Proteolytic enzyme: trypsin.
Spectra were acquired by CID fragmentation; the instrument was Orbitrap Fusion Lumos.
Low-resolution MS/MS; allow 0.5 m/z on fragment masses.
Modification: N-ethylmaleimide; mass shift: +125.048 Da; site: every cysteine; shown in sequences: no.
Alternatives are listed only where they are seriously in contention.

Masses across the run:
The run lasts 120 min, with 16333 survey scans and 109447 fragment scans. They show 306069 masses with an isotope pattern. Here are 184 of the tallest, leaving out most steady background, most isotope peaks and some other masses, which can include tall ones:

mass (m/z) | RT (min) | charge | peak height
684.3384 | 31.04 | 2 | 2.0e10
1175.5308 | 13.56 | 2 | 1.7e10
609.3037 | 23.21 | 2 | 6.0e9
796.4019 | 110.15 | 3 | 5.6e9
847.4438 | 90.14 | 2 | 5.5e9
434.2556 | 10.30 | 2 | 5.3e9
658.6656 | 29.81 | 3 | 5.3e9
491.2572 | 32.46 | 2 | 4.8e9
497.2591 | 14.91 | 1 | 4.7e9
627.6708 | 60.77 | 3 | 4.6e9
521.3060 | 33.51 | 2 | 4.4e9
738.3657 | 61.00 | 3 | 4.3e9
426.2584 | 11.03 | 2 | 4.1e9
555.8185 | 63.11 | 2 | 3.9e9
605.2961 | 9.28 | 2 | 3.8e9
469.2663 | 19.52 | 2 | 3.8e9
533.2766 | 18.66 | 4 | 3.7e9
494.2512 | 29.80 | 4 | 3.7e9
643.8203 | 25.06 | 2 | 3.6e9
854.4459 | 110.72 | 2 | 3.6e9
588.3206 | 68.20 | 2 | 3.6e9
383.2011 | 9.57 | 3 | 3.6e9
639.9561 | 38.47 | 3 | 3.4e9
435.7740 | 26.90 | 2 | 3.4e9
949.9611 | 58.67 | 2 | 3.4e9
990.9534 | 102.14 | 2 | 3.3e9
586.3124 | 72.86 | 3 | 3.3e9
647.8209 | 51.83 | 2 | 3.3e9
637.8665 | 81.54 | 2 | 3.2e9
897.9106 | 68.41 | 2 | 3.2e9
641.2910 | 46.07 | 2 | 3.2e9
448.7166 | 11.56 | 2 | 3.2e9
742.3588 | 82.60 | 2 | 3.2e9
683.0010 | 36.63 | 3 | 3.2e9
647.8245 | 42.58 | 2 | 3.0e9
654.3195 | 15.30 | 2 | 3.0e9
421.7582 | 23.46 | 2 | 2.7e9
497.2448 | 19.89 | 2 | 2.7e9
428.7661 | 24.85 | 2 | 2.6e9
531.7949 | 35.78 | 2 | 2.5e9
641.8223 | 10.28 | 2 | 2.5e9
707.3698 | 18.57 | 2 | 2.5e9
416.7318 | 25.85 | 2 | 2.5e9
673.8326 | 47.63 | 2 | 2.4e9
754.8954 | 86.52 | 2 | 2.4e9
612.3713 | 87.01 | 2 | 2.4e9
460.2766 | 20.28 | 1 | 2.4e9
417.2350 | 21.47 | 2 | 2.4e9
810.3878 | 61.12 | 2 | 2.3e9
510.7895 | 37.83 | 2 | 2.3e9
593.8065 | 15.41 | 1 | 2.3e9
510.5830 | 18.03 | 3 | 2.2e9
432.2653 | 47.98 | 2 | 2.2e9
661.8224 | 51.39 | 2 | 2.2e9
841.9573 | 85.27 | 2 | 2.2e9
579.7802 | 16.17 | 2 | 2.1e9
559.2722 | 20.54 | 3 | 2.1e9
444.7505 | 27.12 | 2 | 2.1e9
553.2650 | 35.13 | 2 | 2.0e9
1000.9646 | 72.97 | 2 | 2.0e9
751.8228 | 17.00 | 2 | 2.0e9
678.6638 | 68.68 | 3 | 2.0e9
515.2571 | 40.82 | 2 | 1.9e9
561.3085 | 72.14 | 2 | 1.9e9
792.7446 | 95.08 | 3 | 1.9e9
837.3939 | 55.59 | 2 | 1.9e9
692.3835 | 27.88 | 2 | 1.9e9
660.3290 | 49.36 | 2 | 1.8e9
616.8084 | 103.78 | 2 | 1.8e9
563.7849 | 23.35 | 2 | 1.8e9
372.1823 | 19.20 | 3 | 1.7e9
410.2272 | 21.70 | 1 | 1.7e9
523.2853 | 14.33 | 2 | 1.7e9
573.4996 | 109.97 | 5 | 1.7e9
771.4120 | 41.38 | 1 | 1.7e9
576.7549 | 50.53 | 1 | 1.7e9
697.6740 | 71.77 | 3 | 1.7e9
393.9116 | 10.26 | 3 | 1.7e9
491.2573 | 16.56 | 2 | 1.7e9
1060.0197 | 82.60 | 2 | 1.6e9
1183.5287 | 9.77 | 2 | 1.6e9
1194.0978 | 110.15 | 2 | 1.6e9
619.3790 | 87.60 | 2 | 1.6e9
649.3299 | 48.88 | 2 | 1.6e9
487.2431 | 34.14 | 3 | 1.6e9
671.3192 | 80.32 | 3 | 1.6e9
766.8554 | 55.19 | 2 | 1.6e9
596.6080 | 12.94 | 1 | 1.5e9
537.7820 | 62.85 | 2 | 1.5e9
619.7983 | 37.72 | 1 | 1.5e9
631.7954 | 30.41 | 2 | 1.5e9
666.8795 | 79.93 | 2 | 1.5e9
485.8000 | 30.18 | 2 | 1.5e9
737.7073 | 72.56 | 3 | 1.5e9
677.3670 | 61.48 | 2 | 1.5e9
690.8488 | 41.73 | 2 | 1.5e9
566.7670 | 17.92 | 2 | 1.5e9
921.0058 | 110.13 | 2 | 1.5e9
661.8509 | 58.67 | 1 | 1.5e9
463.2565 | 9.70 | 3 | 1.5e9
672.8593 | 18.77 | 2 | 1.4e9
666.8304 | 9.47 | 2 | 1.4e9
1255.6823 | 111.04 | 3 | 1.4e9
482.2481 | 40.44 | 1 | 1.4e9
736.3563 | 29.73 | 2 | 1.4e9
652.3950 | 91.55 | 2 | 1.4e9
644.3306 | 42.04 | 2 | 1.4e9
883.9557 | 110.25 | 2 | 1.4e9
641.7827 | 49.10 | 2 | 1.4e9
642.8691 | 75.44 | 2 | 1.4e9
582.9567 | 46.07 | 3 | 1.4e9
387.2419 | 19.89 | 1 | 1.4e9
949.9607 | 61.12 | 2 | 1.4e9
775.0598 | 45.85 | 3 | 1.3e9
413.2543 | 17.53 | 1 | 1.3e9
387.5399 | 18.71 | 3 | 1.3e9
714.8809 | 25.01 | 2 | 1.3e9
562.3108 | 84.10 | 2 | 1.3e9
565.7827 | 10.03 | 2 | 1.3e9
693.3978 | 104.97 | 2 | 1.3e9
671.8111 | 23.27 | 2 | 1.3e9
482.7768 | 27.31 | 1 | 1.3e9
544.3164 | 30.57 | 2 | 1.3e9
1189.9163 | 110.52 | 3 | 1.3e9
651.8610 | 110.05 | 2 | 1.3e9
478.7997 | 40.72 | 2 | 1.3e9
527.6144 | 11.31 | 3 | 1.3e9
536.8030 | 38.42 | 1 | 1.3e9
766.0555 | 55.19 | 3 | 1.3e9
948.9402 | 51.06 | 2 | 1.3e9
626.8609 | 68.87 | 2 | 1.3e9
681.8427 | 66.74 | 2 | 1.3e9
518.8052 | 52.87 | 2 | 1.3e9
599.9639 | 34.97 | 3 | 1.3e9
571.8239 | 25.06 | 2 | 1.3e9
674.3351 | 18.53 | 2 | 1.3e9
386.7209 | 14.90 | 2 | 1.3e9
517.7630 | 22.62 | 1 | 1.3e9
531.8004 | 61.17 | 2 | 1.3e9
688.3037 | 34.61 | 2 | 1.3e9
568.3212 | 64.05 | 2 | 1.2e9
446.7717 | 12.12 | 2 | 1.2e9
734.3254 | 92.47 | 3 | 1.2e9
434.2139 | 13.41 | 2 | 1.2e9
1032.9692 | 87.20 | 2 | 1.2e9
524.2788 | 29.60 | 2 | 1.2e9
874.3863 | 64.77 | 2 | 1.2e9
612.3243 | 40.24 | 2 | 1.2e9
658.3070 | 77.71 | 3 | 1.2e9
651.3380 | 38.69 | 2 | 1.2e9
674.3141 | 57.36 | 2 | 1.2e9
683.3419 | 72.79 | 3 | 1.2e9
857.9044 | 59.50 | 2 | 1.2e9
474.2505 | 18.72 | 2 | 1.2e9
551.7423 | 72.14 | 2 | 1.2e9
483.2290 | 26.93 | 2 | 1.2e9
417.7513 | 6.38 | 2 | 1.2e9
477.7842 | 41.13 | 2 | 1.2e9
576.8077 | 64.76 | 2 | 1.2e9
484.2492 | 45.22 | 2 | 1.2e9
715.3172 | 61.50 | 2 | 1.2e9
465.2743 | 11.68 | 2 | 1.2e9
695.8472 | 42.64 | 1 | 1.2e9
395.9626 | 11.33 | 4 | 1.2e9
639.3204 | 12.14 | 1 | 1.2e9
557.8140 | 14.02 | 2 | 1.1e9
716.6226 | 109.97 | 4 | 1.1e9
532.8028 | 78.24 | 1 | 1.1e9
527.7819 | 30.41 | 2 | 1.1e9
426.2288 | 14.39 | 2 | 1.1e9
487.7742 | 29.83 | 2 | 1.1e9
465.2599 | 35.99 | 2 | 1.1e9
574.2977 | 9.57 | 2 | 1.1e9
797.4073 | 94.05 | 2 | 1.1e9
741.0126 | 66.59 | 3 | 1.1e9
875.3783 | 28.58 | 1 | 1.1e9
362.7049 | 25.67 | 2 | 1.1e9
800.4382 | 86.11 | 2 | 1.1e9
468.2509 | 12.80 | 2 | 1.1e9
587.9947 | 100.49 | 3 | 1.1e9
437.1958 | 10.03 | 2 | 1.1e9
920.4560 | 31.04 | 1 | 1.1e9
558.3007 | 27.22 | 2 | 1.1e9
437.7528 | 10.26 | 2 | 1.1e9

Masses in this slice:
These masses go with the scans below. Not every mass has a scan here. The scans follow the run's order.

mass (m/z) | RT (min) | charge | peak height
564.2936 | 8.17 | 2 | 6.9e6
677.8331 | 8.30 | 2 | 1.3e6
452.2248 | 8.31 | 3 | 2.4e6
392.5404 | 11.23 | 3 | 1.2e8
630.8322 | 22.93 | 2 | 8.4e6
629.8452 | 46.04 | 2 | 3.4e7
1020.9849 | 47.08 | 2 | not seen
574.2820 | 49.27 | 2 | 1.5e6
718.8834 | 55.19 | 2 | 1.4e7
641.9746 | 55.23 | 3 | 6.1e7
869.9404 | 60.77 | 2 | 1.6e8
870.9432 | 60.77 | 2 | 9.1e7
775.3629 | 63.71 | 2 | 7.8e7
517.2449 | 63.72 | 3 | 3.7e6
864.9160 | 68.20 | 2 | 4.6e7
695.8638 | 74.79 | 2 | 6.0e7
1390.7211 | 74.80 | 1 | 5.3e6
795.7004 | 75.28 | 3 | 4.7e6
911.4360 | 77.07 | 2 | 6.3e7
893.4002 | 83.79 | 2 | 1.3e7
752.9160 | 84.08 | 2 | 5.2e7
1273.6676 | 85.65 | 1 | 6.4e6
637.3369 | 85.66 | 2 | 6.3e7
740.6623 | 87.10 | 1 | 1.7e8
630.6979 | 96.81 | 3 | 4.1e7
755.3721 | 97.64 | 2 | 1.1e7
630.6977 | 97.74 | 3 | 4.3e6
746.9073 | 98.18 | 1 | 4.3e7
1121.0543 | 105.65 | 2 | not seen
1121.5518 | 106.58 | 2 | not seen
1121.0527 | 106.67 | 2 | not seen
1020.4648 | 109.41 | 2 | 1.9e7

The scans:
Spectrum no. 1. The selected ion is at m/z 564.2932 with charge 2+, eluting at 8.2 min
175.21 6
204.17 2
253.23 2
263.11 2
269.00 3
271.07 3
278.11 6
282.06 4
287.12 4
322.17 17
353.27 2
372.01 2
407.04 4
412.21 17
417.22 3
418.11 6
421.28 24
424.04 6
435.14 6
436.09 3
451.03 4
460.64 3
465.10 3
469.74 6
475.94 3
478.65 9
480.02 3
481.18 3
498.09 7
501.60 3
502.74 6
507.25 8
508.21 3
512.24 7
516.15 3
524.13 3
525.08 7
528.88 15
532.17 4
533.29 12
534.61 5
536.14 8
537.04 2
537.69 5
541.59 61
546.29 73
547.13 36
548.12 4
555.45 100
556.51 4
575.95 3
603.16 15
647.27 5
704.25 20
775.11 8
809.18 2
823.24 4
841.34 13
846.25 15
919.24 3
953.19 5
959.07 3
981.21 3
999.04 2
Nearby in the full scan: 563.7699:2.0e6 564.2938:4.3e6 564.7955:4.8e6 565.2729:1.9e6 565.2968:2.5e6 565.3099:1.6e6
Suggested sequence: NGDHTTTLLR
ID confidence: confident
Other contenders: nothing close
Labelled peaks: b3-H2O+ = 269.00, y2-NH3+ = 271.07, b4-NH3+ = 407.04, y7-H2O++ or b8-NH3++ = 412.21, y7++ = 421.28, b4+ = 424.04, y8++ = 478.65, y9++ = 507.25, b5+ = 525.08, precursor-H2O++ = 555.45, y5+ = 603.16, y6+ = 704.25, b8-NH3+ = 823.24, y7+ = 841.34

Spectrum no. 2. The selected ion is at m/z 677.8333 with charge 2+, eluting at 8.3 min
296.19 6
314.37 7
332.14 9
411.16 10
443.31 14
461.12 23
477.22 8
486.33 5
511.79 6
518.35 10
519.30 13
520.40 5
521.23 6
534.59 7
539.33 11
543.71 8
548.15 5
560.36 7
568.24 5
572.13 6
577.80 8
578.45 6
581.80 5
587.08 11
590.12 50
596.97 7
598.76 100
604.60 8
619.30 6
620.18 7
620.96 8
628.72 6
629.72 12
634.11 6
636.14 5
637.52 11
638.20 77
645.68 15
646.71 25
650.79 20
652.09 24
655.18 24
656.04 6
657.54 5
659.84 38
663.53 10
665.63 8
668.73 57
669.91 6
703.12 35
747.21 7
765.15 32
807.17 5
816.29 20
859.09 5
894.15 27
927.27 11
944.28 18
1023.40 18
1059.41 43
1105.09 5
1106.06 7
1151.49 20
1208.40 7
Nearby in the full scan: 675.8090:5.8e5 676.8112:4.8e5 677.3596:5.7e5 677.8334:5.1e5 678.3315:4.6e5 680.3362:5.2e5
Suggested sequence: GTHDQLIEEQGK
ID confidence: confident
Other contenders: nothing close
Labelled peaks: y3+ = 332.14, b4+ = 411.16, y4+ = 461.12, y5-H2O+ = 572.13, y5+ = 590.12, y10++ = 598.76, b6-H2O+ = 634.11, b6+ = 652.09, precursor-H2O++ = 668.73, y6+ = 703.12, b7-H2O+ = 747.21, b7+ = 765.15, y7+ = 816.29, b8+ = 894.15, y8-NH3+ = 927.27, y8+ = 944.28, b9+ = 1023.40, y9+ = 1059.41, b10+ = 1151.49, b11+ = 1208.40

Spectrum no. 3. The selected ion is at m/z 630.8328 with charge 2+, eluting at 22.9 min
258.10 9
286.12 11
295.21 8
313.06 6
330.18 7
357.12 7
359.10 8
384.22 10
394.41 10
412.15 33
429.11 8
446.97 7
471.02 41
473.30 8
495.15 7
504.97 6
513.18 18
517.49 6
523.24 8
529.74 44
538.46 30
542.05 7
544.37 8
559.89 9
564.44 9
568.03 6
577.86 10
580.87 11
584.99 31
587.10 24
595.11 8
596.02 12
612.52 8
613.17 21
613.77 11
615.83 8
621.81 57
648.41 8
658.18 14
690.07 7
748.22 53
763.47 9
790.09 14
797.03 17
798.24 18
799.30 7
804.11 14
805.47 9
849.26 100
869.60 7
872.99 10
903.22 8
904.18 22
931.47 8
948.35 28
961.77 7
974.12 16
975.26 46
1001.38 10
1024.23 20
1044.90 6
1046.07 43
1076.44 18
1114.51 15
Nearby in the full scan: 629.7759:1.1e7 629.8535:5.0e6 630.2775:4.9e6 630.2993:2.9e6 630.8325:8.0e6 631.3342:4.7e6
Suggested sequence: SPQVTYNPNLK
ID confidence: confident
Other contenders: nothing close
Labelled peaks: b3+ = 313.06, y3-NH3+ = 357.12, b4+ = 412.15, y4+ = 471.02, b5-H2O+ = 495.15, b5+ = 513.18, y9-H2O++ = 529.74, y5-NH3+ = 568.03, y5+ = 584.99, y10++ = 587.10, precursor-H2O++ = 621.81, b6-H2O+ = 658.18, y6+ = 748.22, b7+ = 790.09, y7+ = 849.26, y8-NH3+ = 931.47, y8+ = 948.35, b9+ = 1001.38, y9+ = 1076.44, b10+ = 1114.51

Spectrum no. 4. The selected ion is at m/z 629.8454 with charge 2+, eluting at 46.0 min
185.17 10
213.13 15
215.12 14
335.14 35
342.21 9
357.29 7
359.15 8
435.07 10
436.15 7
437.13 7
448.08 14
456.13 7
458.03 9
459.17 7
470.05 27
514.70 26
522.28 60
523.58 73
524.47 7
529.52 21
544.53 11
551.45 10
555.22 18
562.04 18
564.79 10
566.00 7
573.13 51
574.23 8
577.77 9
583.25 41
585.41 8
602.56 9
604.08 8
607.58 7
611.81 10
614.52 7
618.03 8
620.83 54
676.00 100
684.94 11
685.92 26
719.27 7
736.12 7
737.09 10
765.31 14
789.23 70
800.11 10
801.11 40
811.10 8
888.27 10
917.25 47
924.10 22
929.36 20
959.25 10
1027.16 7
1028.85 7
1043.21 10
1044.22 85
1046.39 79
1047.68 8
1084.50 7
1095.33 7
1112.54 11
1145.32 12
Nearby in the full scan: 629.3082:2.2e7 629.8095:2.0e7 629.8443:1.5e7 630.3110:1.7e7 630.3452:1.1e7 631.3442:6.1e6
Suggested sequence: LVEQINNLGMK
ID confidence: confident
Other contenders: nothing close
Labelled peaks: a2+ = 185.17, b2+ = 213.13, y3+ = 335.14, b3+ = 342.21, y4+ = 448.08, b4+ = 470.05, y9++ = 523.58, y5+ = 562.04, y10++ = 573.13, b5+ = 583.25, precursor-H2O++ = 620.83, y6+ = 676.00, y7+ = 789.23, b7+ = 811.10, y8+ = 917.25, y9+ = 1046.39, a10+ = 1084.50, b10-NH3+ = 1095.33, b10+ = 1112.54, y10+ = 1145.32

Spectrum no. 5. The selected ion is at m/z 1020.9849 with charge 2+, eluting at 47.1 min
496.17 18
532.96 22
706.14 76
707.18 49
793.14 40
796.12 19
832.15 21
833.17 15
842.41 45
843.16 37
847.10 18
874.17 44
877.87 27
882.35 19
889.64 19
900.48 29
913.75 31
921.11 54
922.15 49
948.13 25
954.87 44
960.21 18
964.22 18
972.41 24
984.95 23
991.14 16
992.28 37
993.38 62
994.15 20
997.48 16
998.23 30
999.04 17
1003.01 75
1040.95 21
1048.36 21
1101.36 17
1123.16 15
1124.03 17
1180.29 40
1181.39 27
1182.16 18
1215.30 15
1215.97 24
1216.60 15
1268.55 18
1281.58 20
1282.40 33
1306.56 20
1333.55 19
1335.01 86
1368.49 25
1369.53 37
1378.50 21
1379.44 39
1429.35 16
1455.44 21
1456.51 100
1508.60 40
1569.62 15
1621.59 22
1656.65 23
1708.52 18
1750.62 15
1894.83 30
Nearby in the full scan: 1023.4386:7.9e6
Suggested sequence: IYQQEYSCGHPLYSVK picked at isotope +1
ID confidence: confident
Other contenders: nothing close
Labelled peaks: y4+ = 496.17, b4+ = 532.96, y6+ = 706.14, y14++ or y8-H2O+ = 882.35, y8+ = 900.48, y15++ = 964.22, y10+ = 1215.30, y11+ = 1378.50

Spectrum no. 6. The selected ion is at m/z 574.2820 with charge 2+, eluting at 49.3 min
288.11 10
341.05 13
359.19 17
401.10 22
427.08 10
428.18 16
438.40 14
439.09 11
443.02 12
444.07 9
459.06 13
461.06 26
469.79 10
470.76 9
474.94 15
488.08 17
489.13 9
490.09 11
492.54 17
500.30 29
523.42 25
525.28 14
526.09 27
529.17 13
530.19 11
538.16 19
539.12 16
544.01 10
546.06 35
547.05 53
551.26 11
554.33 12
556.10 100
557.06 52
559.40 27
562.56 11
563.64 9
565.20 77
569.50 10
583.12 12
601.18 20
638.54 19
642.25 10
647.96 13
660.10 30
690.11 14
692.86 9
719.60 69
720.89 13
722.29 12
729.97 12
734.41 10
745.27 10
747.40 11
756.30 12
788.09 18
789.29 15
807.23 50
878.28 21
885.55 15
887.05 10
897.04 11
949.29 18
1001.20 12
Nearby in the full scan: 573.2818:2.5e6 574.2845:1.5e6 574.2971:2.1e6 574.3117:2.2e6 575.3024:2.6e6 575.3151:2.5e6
Suggested sequence: TPAAFLGSCR
ID confidence: confident
Other contenders: nothing close
Labelled peaks: b4+ = 341.05, b5+ = 488.08, y3+ = 490.09, y4+ = 547.05, precursor-H2O++ = 565.20, b6+ = 601.18, y5+ = 660.10, b8+ = 745.27, y6+ = 807.23, y7+ = 878.28, y8+ = 949.29

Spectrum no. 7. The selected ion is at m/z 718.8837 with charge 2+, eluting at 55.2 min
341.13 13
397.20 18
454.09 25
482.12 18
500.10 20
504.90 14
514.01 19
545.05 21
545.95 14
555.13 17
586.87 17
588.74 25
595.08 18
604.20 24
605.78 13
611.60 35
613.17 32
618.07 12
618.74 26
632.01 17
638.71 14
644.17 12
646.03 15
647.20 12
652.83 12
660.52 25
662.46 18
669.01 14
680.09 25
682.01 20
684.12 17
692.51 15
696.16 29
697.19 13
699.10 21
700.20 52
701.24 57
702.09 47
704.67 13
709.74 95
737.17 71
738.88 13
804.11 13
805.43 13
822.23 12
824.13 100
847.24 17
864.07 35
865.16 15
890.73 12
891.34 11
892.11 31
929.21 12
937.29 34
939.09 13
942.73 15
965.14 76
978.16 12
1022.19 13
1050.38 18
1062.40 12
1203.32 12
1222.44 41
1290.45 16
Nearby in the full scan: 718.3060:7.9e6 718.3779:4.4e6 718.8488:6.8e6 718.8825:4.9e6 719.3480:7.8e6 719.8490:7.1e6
Suggested sequence: EVSALISGPSVYSK
ID confidence: confident
Other contenders: nothing close
Labelled peaks: b5-H2O+ = 482.12, b5+ = 500.10, b6-H2O+ = 595.08, b6+ = 613.17, y6+ = 680.09, b7+ = 700.20, precursor-H2O++ = 709.74, y7+ = 737.17, y8+ = 824.13, y9+ = 937.29, y10+ = 1050.38, b12+ = 1203.32, b13+ = 1290.45

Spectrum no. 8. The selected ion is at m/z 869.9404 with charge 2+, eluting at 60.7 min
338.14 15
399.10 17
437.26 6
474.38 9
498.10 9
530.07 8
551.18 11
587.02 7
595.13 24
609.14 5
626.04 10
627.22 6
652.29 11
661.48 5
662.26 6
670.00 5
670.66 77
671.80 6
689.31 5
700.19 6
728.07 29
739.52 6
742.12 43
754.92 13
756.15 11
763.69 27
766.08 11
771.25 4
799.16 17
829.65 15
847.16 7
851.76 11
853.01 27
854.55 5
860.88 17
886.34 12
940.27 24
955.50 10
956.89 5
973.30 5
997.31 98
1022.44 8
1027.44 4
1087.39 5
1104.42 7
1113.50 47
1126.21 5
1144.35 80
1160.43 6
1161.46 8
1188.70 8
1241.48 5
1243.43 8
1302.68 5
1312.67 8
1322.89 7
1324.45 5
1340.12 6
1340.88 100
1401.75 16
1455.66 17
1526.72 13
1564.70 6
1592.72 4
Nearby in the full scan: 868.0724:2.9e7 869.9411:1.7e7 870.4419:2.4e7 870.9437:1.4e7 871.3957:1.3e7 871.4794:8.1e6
Suggested sequence: IVADPVFGSSNTNVYR
ID confidence: confident
Other contenders: nothing close
Labelled peaks: y2+ = 338.14, b4+ = 399.10, y3+ = 437.26, y4+ = 551.18, b6+ = 595.13, y5+ = 652.29, y12++ = 670.66, y13++ = 728.07, b7+ = 742.12, y14-H2O++ = 754.92, y14++ = 763.69, y6+ = 766.08, a8+ = 771.25, b8+ = 799.16, y7+ = 853.01, precursor-H2O++ = 860.88, b9+ = 886.34, y8+ = 940.27, b10-H2O+ = 955.50, b10+ = 973.30, y9+ = 997.31, b11+ = 1087.39, y10+ = 1144.35, a12+ = 1160.43, b12+ = 1188.70, y11+ = 1243.43, b13+ = 1302.68, y12+ = 1340.88, b14+ = 1401.75, y13+ = 1455.66, y14+ = 1526.72, b15+ = 1564.70

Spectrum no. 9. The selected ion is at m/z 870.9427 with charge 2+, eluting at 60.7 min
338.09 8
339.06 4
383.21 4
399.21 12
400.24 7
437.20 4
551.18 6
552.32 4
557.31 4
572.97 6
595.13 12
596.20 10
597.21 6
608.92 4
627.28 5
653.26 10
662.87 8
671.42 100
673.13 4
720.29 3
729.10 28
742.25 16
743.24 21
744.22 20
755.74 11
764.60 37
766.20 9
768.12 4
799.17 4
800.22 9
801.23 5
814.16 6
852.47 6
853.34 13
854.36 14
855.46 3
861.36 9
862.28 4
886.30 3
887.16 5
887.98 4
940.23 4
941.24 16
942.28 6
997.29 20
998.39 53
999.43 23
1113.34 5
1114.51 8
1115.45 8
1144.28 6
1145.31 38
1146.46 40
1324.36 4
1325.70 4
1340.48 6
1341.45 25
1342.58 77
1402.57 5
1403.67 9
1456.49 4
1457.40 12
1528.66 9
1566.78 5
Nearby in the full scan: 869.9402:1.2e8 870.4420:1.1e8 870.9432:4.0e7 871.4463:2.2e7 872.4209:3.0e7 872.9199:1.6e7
Suggested sequence: IVADPVFGSSNTN(deam)VYR picked at isotope +1
ID confidence: leaning
Other contenders: IVADPVFGSSN(deam)TNVYR picked at isotope +1 (doubtful)
Labelled peaks, assuming the first: y2+ = 338.09, b4+ = 399.21, y3+ = 437.20, b6+ = 595.13, y5+ = 653.26, y12++ = 671.42, y13++ = 729.10, b7+ = 742.25, y14++ = 764.60, b8+ = 799.17, y7+ = 854.36, y7+ isotope = 855.46, precursor-H2O++ = 861.36, b9+ = 886.30, y8+ = 941.24, y8+ isotope = 942.28, y9+ = 998.39, y9+ isotope = 999.43, y10+ = 1145.31, y12-NH3+ = 1324.36, y12+ = 1341.45, b14+ = 1402.57, y13+ = 1456.49

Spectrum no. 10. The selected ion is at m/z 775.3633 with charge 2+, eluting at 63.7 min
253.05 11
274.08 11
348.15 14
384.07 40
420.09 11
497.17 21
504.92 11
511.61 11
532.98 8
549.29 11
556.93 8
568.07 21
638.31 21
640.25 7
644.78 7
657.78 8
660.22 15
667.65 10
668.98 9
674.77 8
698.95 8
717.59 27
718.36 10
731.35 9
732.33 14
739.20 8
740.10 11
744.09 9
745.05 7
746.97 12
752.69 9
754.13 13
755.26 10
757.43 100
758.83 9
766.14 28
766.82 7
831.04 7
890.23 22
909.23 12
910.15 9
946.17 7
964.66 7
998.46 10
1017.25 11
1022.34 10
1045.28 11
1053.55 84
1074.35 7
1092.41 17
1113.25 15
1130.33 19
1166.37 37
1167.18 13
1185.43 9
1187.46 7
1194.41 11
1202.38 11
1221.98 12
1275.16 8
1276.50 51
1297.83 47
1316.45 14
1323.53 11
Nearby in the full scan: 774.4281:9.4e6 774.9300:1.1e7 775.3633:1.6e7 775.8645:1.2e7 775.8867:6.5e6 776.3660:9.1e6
Suggested sequence: DHMIYDELIGESK
ID confidence: confident
Other contenders: nothing close
Labelled peaks: b2+ = 253.05, b3+ = 384.07, y4+ = 420.09, b4+ = 497.17, y11-H2O++ = 640.25, b5+ = 660.22, b6-H2O+ or y7-H2O+ = 757.43, precursor-H2O++ = 766.14, y8+ = 890.23, b8+ = 1017.25, y9+ = 1053.55, b9+ = 1130.33, y10+ = 1166.37, y10+ isotope = 1167.18, b10+ = 1187.46, y11+ = 1297.83, b11+ = 1316.45

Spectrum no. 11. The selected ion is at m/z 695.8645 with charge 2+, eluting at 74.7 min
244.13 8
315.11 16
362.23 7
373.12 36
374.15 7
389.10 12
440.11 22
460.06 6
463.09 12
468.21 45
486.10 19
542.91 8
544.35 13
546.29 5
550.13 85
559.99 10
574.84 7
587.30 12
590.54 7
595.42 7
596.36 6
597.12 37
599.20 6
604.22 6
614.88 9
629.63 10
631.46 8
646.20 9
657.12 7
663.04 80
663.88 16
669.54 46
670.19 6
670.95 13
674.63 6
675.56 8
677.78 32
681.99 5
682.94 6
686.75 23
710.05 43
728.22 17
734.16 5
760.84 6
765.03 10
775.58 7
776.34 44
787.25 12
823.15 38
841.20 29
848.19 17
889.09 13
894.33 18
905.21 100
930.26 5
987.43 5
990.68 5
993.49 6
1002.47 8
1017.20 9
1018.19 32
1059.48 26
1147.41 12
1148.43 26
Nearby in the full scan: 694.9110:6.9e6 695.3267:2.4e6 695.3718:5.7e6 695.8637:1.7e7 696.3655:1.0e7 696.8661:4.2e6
Suggested sequence: ELGWEIISTGGTK
ID confidence: confident
Other contenders: nothing close
Labelled peaks: y4+ = 362.23, y8++ = 389.10, y5+ = 463.09, b4+ = 486.10, y10++ = 546.29, y6+ = 550.13, y11++ = 574.84, b5-H2O+ = 597.12, y12++ = 631.46, y7-NH3+ = 646.20, y7+ = 663.04, y7+ isotope = 663.88, precursor-H2O++ = 686.75, b6+ = 728.22, y8+ = 776.34, b7+ = 841.20, y9+ = 905.21, y11+ = 1148.43

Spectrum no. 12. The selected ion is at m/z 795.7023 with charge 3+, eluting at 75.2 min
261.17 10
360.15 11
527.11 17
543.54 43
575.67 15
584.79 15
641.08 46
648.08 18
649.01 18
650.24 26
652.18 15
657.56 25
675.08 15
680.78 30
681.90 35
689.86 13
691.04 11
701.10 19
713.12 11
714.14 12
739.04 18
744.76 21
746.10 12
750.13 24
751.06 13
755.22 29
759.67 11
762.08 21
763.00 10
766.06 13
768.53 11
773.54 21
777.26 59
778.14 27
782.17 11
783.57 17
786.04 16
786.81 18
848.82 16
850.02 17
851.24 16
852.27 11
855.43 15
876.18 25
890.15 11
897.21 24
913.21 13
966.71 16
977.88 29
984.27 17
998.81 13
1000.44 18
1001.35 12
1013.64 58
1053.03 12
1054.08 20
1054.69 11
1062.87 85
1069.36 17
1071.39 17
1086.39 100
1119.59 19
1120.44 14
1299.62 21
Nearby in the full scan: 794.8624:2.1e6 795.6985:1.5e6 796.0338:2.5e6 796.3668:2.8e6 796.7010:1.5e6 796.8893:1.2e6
Suggested sequence: AHIMPAEFSSCPLNSDEAVNK
ID confidence: confident
Other contenders: nothing close
Labelled peaks: y3+ = 360.15, b10-H2O++ = 527.11, y10++ = 543.54, b11-H2O++ = 641.08, b11++ = 650.24, y11++ = 657.56, y6+ = 675.08, b12-H2O++ = 689.86, y12++ = 701.10, y13++ = 744.76, b7+ = 750.13, b7+ isotope = 751.06, b13++ = 755.22, y7+ = 762.08, y7+ isotope = 763.00, y8+ = 876.18, b8+ = 897.21, b16++ = 913.21, y17++ = 966.71, b17++ = 977.88, b9+ = 984.27, b18++ = 1013.64, b19++ = 1062.87, y10-NH3+ = 1069.36, b10+ = 1071.39, y10+ = 1086.39

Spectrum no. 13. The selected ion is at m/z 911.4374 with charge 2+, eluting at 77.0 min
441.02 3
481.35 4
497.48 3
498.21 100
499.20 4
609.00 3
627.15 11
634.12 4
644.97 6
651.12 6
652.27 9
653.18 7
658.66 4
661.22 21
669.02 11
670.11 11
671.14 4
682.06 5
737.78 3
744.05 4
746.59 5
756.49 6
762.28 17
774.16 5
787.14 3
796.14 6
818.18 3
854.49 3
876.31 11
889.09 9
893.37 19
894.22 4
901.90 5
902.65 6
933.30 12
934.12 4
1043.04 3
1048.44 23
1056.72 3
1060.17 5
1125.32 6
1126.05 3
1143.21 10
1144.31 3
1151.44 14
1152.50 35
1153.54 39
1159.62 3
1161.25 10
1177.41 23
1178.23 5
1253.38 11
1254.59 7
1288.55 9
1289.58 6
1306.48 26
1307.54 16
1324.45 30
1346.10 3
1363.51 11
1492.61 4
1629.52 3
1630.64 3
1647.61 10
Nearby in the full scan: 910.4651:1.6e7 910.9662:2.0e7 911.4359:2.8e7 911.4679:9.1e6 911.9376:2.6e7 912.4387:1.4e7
Suggested sequence: ETVEWEDGNTYPLIR
ID confidence: confident
Other contenders: nothing close
Labelled peaks: b4-H2O+ = 441.02, y4+ = 498.21, y4+ isotope = 499.20, b5-H2O+ = 627.15, y5+ = 661.22, y6+ = 762.28, b6+ = 774.16, y13++ = 796.14, y7+ = 876.31, b7+ = 889.09, y8+ = 933.30, y8+ isotope = 934.12, y9+ = 1048.44, b9+ = 1060.17, b10-H2O+ = 1143.21, b10+ = 1161.25, y10+ = 1177.41, y10+ isotope = 1178.23, b11-H2O+ = 1306.48, b11-H2O+ isotope = 1307.54, b11+ = 1324.45, y11+ = 1363.51, y12+ = 1492.61, b14-H2O+ = 1629.52, b14+ = 1647.61

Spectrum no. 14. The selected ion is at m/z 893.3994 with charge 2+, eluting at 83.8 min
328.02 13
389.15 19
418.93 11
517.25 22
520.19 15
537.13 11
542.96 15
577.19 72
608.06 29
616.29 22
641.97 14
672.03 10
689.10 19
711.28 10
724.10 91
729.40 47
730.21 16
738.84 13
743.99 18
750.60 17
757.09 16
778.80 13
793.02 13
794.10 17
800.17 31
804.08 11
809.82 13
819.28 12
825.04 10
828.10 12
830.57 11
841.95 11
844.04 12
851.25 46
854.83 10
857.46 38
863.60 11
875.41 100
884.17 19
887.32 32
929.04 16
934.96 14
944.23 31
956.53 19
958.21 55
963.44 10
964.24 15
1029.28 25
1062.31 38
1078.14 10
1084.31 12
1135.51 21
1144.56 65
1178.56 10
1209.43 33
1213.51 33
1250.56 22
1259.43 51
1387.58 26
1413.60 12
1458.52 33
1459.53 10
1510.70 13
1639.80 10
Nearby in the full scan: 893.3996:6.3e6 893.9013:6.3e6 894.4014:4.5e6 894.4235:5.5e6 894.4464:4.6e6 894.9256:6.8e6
Suggested sequence: VCAQDDAAYFGMITR
ID confidence: confident
Other contenders: nothing close
Labelled peaks: b2+ = 328.02, y3+ = 389.15, y4+ = 520.19, y5+ = 577.19, b5+ = 641.97, y6+ = 724.10, b6+ = 757.09, b7+ = 828.10, y14++ = 844.04, precursor-H2O++ = 884.17, y7+ = 887.32, y8+ = 958.21, y9+ = 1029.28, b9+ = 1062.31, y10+ = 1144.56, b10+ = 1209.43, y11+ = 1259.43, y12+ = 1387.58, y13+ = 1458.52, y13+ isotope = 1459.53, b13+ = 1510.70

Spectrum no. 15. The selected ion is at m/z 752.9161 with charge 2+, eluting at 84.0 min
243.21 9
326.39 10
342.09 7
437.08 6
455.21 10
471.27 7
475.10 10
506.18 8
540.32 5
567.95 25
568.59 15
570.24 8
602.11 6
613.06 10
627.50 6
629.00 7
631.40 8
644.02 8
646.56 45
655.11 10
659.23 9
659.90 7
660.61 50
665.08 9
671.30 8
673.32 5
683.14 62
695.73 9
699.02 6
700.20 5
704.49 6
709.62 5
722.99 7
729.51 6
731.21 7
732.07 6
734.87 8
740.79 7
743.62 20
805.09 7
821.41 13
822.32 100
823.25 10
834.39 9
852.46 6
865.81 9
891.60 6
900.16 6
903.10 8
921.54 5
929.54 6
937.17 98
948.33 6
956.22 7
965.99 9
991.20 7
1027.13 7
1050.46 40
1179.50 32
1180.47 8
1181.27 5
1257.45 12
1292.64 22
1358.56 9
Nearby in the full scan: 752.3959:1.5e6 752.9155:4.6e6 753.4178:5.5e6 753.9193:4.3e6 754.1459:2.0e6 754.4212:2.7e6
Suggested sequence: VLIELDPSYNITK
ID confidence: confident
Other contenders: nothing close
Labelled peaks: b3+ = 326.39, b4-H2O+ = 437.08, b4+ = 455.21, y4+ = 475.10, a5+ = 540.32, y11++ = 646.56, b6-H2O+ = 665.08, b6+ = 683.14, precursor-H2O++ = 743.62, y7+ = 822.32, y7+ isotope = 823.25, y8+ = 937.17, y9+ = 1050.46, y10+ = 1179.50, y10+ isotope = 1180.47, b11+ = 1257.45, y11+ = 1292.64, b12+ = 1358.56

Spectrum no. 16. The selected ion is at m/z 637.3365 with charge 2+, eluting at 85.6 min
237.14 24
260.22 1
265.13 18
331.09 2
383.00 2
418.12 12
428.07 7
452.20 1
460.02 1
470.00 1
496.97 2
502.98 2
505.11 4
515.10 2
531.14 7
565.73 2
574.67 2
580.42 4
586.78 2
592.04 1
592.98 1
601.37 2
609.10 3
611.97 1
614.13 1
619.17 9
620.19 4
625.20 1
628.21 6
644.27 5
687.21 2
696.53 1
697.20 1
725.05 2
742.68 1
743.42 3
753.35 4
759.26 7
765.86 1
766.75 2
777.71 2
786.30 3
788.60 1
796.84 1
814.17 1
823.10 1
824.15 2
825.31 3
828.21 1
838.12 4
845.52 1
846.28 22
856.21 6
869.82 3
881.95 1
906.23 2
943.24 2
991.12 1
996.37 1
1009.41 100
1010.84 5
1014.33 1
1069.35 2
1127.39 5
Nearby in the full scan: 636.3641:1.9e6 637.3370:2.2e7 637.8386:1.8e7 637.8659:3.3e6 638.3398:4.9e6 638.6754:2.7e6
Suggested sequence: TYYSDIISALK
ID confidence: confident
Other contenders: nothing close
Labelled peaks: a2+ = 237.14, b2+ = 265.13, y4+ = 418.12, b3+ = 428.07, y9++ = 505.11, y5+ = 531.14, precursor-H2O++ = 628.21, y6+ = 644.27, y7+ = 759.26, b7-H2O+ = 838.12, y8+ = 846.28, b7+ = 856.21, y9+ = 1009.41, b10+ = 1127.39

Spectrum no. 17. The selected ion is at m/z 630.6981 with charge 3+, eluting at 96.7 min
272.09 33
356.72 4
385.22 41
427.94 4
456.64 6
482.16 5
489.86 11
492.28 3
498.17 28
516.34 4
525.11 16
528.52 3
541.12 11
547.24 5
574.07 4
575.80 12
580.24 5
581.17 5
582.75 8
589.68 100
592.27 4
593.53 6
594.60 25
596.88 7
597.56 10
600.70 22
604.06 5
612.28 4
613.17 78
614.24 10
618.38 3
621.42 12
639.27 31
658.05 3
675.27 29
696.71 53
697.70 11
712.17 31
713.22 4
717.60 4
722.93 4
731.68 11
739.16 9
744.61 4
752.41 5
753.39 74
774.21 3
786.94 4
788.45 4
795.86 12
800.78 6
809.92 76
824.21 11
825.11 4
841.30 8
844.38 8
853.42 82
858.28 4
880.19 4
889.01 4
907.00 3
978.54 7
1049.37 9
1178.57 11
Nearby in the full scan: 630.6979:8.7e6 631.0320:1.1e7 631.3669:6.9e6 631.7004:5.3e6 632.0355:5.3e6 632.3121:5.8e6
Suggested sequence: AIDQIRPLAAEVDLIPR
ID confidence: confident
Other contenders: nothing close
Labelled peaks: y2+ = 272.09, y6++ = 356.72, y3+ = 385.22, b4+ = 427.94, y8++ = 456.64, b9++ = 489.86, y9++ = 492.28, y4+ = 498.17, b10++ or y14-H2O+++ = 525.11, b5+ = 541.12, b11++ = 589.68, y11++ = 597.56, y5+ = 613.17, y5+ isotope = 614.24, b12++ = 639.27, y12++ = 675.27, b13++ = 696.71, y6+ = 712.17, y6+ isotope = 713.22, y13++ = 731.68, b14++ = 753.39, y14++ = 795.86, b15++ = 809.92, y7-NH3+ = 824.21, y7-NH3+ isotope = 825.11, y7+ = 841.30, y15-H2O++ = 844.38, y15++ = 853.42, b9+ = 978.54, b10+ = 1049.37, b11+ = 1178.57

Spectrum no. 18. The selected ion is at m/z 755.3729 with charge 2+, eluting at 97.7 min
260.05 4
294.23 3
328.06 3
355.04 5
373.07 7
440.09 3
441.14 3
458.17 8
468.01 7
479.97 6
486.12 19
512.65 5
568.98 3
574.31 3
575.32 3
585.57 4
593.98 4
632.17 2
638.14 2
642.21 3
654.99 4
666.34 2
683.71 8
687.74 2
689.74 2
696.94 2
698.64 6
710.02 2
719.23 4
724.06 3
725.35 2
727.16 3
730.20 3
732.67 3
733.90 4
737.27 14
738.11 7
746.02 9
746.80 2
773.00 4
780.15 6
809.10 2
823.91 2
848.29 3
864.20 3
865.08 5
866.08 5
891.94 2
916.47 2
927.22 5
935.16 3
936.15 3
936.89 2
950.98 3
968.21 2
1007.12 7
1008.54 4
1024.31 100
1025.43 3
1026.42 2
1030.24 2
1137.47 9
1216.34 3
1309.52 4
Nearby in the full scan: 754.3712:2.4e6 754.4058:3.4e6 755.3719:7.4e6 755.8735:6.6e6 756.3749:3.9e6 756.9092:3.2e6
Suggested sequence: LSGDLPFWNGEFK
ID confidence: confident
Other contenders: nothing close
Labelled peaks: b4-H2O+ = 355.04, b4+ = 373.07, a5+ = 458.17, b5-H2O+ = 468.01, y4+ = 479.97, b5+ = 486.12, y5+ = 593.98, b7+ = 730.20, precursor-H2O++ = 746.02, y6+ = 780.15, b8+ = 916.47, y7+ = 927.22, y8+ = 1024.31, y8+ isotope = 1025.43, b9+ = 1030.24, y9+ = 1137.47, b11+ = 1216.34, y11+ = 1309.52

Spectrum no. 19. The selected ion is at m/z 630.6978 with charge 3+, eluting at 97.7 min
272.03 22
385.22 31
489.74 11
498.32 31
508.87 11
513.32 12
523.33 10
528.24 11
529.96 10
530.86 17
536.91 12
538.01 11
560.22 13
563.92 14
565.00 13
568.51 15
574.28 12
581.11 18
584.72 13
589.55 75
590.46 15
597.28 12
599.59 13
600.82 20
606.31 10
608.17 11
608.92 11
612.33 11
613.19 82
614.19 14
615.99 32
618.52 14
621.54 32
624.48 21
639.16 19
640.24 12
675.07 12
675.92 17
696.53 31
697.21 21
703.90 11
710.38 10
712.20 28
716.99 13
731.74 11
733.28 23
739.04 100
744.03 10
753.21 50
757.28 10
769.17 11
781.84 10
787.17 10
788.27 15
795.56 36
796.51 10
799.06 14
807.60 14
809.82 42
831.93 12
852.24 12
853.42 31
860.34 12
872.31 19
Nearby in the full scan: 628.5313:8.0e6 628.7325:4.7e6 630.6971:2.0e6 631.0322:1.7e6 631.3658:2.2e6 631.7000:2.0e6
The same precursor as scan 17. The peaks in common include scan 17's y3+, y4+, y5+, y6+, y11++, y13++, y14++ and y15++.
Suggested sequence: AIDQIRPLAAEVDLIPR
ID confidence: confident
Other contenders: nothing close
Labelled peaks: y2+ or a3+ = 272.03, y3+ = 385.22, b9++ = 489.74, y4+ = 498.32, b11++ = 589.55, y11++ = 597.28, y5+ = 613.19, y5+ isotope = 614.19, b12++ = 639.16, b13++ = 696.53, y6+ = 712.20, y13++ = 731.74, b14++ = 753.21, y14++ = 795.56, b15++ = 809.82, y15++ = 853.42

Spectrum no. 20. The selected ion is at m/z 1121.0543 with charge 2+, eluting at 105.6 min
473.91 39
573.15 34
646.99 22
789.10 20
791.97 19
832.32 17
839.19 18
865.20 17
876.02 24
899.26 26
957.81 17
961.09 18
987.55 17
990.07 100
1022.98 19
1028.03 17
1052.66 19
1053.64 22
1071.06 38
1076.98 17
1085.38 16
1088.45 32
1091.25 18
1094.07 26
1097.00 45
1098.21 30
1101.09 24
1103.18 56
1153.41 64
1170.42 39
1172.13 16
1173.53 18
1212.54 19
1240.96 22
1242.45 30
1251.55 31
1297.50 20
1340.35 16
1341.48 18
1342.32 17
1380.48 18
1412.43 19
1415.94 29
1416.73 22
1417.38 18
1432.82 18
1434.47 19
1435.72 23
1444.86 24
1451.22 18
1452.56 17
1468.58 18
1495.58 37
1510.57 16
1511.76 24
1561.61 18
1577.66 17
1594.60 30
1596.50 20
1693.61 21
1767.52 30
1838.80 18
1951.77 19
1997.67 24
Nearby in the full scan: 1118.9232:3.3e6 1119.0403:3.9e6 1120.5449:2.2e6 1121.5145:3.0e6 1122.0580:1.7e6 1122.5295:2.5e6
Suggested sequence: GYEVVVVDNLYNSSEVALDR
ID confidence: confident
Other contenders: nothing close
Labelled peaks: y4+ = 473.91, y5+ = 573.15, b6+ = 646.99, y7+ = 789.10, y9+ = 990.07, b10+ = 1088.45, y10+ = 1153.41, b11+ = 1251.55, y12+ = 1380.48, b13-H2O+ = 1434.47, b13+ = 1452.56, y13+ = 1495.58, y14-NH3+ = 1577.66, y14+ = 1594.60, y15+ = 1693.61, b16+ = 1767.52, b17+ = 1838.80, b18+ = 1951.77

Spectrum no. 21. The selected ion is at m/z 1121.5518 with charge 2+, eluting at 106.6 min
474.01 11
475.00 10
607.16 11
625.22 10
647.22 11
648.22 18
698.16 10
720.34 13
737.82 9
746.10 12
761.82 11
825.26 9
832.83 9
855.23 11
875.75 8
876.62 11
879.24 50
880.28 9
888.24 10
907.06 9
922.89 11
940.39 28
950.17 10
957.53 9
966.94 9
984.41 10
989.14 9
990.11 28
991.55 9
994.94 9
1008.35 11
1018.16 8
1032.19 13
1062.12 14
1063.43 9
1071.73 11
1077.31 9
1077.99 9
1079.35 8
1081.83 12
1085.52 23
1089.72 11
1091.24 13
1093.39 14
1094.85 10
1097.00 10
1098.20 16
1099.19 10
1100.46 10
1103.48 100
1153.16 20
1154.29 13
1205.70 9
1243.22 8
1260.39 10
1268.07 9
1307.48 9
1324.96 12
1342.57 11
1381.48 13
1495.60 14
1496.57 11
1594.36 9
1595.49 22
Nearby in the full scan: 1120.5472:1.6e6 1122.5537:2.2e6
Suggested sequence: GYEVVVVDNLYN(deam)SSEVALDR
ID confidence: doubtful
Other contenders: GYEVVVVDN(deam)LYNSSEVALDR (doubtful)
Labelled peaks, assuming the first: y4+ = 474.01, b6+ = 647.22, b7+ = 746.10, y12+ = 1381.48, y14+ = 1595.49

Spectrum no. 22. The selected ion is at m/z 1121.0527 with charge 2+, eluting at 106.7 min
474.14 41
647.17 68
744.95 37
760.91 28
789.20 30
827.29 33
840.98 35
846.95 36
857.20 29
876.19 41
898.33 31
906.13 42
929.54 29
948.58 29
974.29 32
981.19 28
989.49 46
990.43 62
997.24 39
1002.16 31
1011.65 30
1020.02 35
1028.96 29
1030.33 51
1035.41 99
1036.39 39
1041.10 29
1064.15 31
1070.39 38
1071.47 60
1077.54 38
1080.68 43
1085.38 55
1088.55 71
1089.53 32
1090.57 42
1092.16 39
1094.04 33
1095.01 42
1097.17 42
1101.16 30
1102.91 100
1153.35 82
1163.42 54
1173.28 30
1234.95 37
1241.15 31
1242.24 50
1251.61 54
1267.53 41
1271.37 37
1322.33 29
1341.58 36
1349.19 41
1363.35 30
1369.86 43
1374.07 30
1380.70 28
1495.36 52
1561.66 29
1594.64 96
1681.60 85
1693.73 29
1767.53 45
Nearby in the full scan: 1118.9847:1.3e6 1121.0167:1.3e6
Same precursor as scan 20. The peaks in common include scan 20's y4+, y7+, y9+, y10+, y12+, y13+, y14+ and y15+.
Suggested sequence: GYEVVVVDNLYNSSEVALDR
ID confidence: confident
Other contenders: nothing close
Labelled peaks: y4+ = 474.14, b6+ = 647.17, y7+ = 789.20, y8+ = 876.19, y9+ = 990.43, b10+ = 1088.55, b10+ isotope = 1089.53, y10+ = 1153.35, b11+ = 1251.61, y12+ = 1380.70, y13+ = 1495.36, y14+ = 1594.64, y15+ = 1693.73, b16+ = 1767.53

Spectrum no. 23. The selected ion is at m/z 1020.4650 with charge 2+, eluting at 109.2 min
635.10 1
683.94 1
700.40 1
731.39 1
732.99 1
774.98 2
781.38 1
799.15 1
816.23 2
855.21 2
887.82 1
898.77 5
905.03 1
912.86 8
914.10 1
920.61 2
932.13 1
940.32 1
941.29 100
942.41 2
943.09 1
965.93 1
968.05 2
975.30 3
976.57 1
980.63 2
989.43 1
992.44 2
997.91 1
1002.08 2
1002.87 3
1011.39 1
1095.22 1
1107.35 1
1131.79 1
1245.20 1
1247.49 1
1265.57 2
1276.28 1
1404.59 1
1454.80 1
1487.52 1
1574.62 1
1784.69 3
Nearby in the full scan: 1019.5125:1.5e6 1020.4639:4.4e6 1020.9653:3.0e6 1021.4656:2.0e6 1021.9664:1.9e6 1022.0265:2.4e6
Suggested sequence: SAPPLSCGNLSITCACK
ID confidence: confident
Other contenders: nothing close
Labelled peaks: y5+ = 774.98, y15++ = 941.29, y7+ = 975.30, y14+ = 1784.69

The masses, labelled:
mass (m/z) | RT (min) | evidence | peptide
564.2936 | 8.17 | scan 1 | NGDHTTTLLR
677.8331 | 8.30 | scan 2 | GTHDQLIEEQGK
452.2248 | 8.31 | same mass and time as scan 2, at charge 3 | GTHDQLIEEQGK
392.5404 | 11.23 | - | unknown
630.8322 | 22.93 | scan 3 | SPQVTYNPNLK
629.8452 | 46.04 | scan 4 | LVEQINNLGMK
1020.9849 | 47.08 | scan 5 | IYQQEYSCGHPLYSVK picked at isotope +1
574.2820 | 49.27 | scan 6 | TPAAFLGSCR
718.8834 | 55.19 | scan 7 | EVSALISGPSVYSK
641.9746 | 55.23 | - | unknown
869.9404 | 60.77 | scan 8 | IVADPVFGSSNTNVYR
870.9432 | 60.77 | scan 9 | IVADPVFGSSNTN(deam)VYR picked at isotope +1 (uncertain)
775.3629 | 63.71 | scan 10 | DHMIYDELIGESK
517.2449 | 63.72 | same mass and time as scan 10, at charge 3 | DHMIYDELIGESK
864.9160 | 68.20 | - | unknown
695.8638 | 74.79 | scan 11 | ELGWEIISTGGTK
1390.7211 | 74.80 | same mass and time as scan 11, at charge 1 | ELGWEIISTGGTK
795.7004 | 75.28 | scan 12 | AHIMPAEFSSCPLNSDEAVNK
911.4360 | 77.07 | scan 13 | ETVEWEDGNTYPLIR
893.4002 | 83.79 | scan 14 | VCAQDDAAYFGMITR
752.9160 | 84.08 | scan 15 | VLIELDPSYNITK
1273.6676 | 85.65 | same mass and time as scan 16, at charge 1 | TYYSDIISALK
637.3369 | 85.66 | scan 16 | TYYSDIISALK
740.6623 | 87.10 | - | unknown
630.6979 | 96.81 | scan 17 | AIDQIRPLAAEVDLIPR
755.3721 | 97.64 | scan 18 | LSGDLPFWNGEFK
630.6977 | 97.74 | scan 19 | AIDQIRPLAAEVDLIPR
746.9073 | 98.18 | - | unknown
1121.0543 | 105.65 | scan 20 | GYEVVVVDNLYNSSEVALDR
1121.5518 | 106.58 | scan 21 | GYEVVVVDNLYN(deam)SSEVALDR (only a guess)
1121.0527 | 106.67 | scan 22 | GYEVVVVDNLYNSSEVALDR
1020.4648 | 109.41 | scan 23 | SAPPLSCGNLSITCACK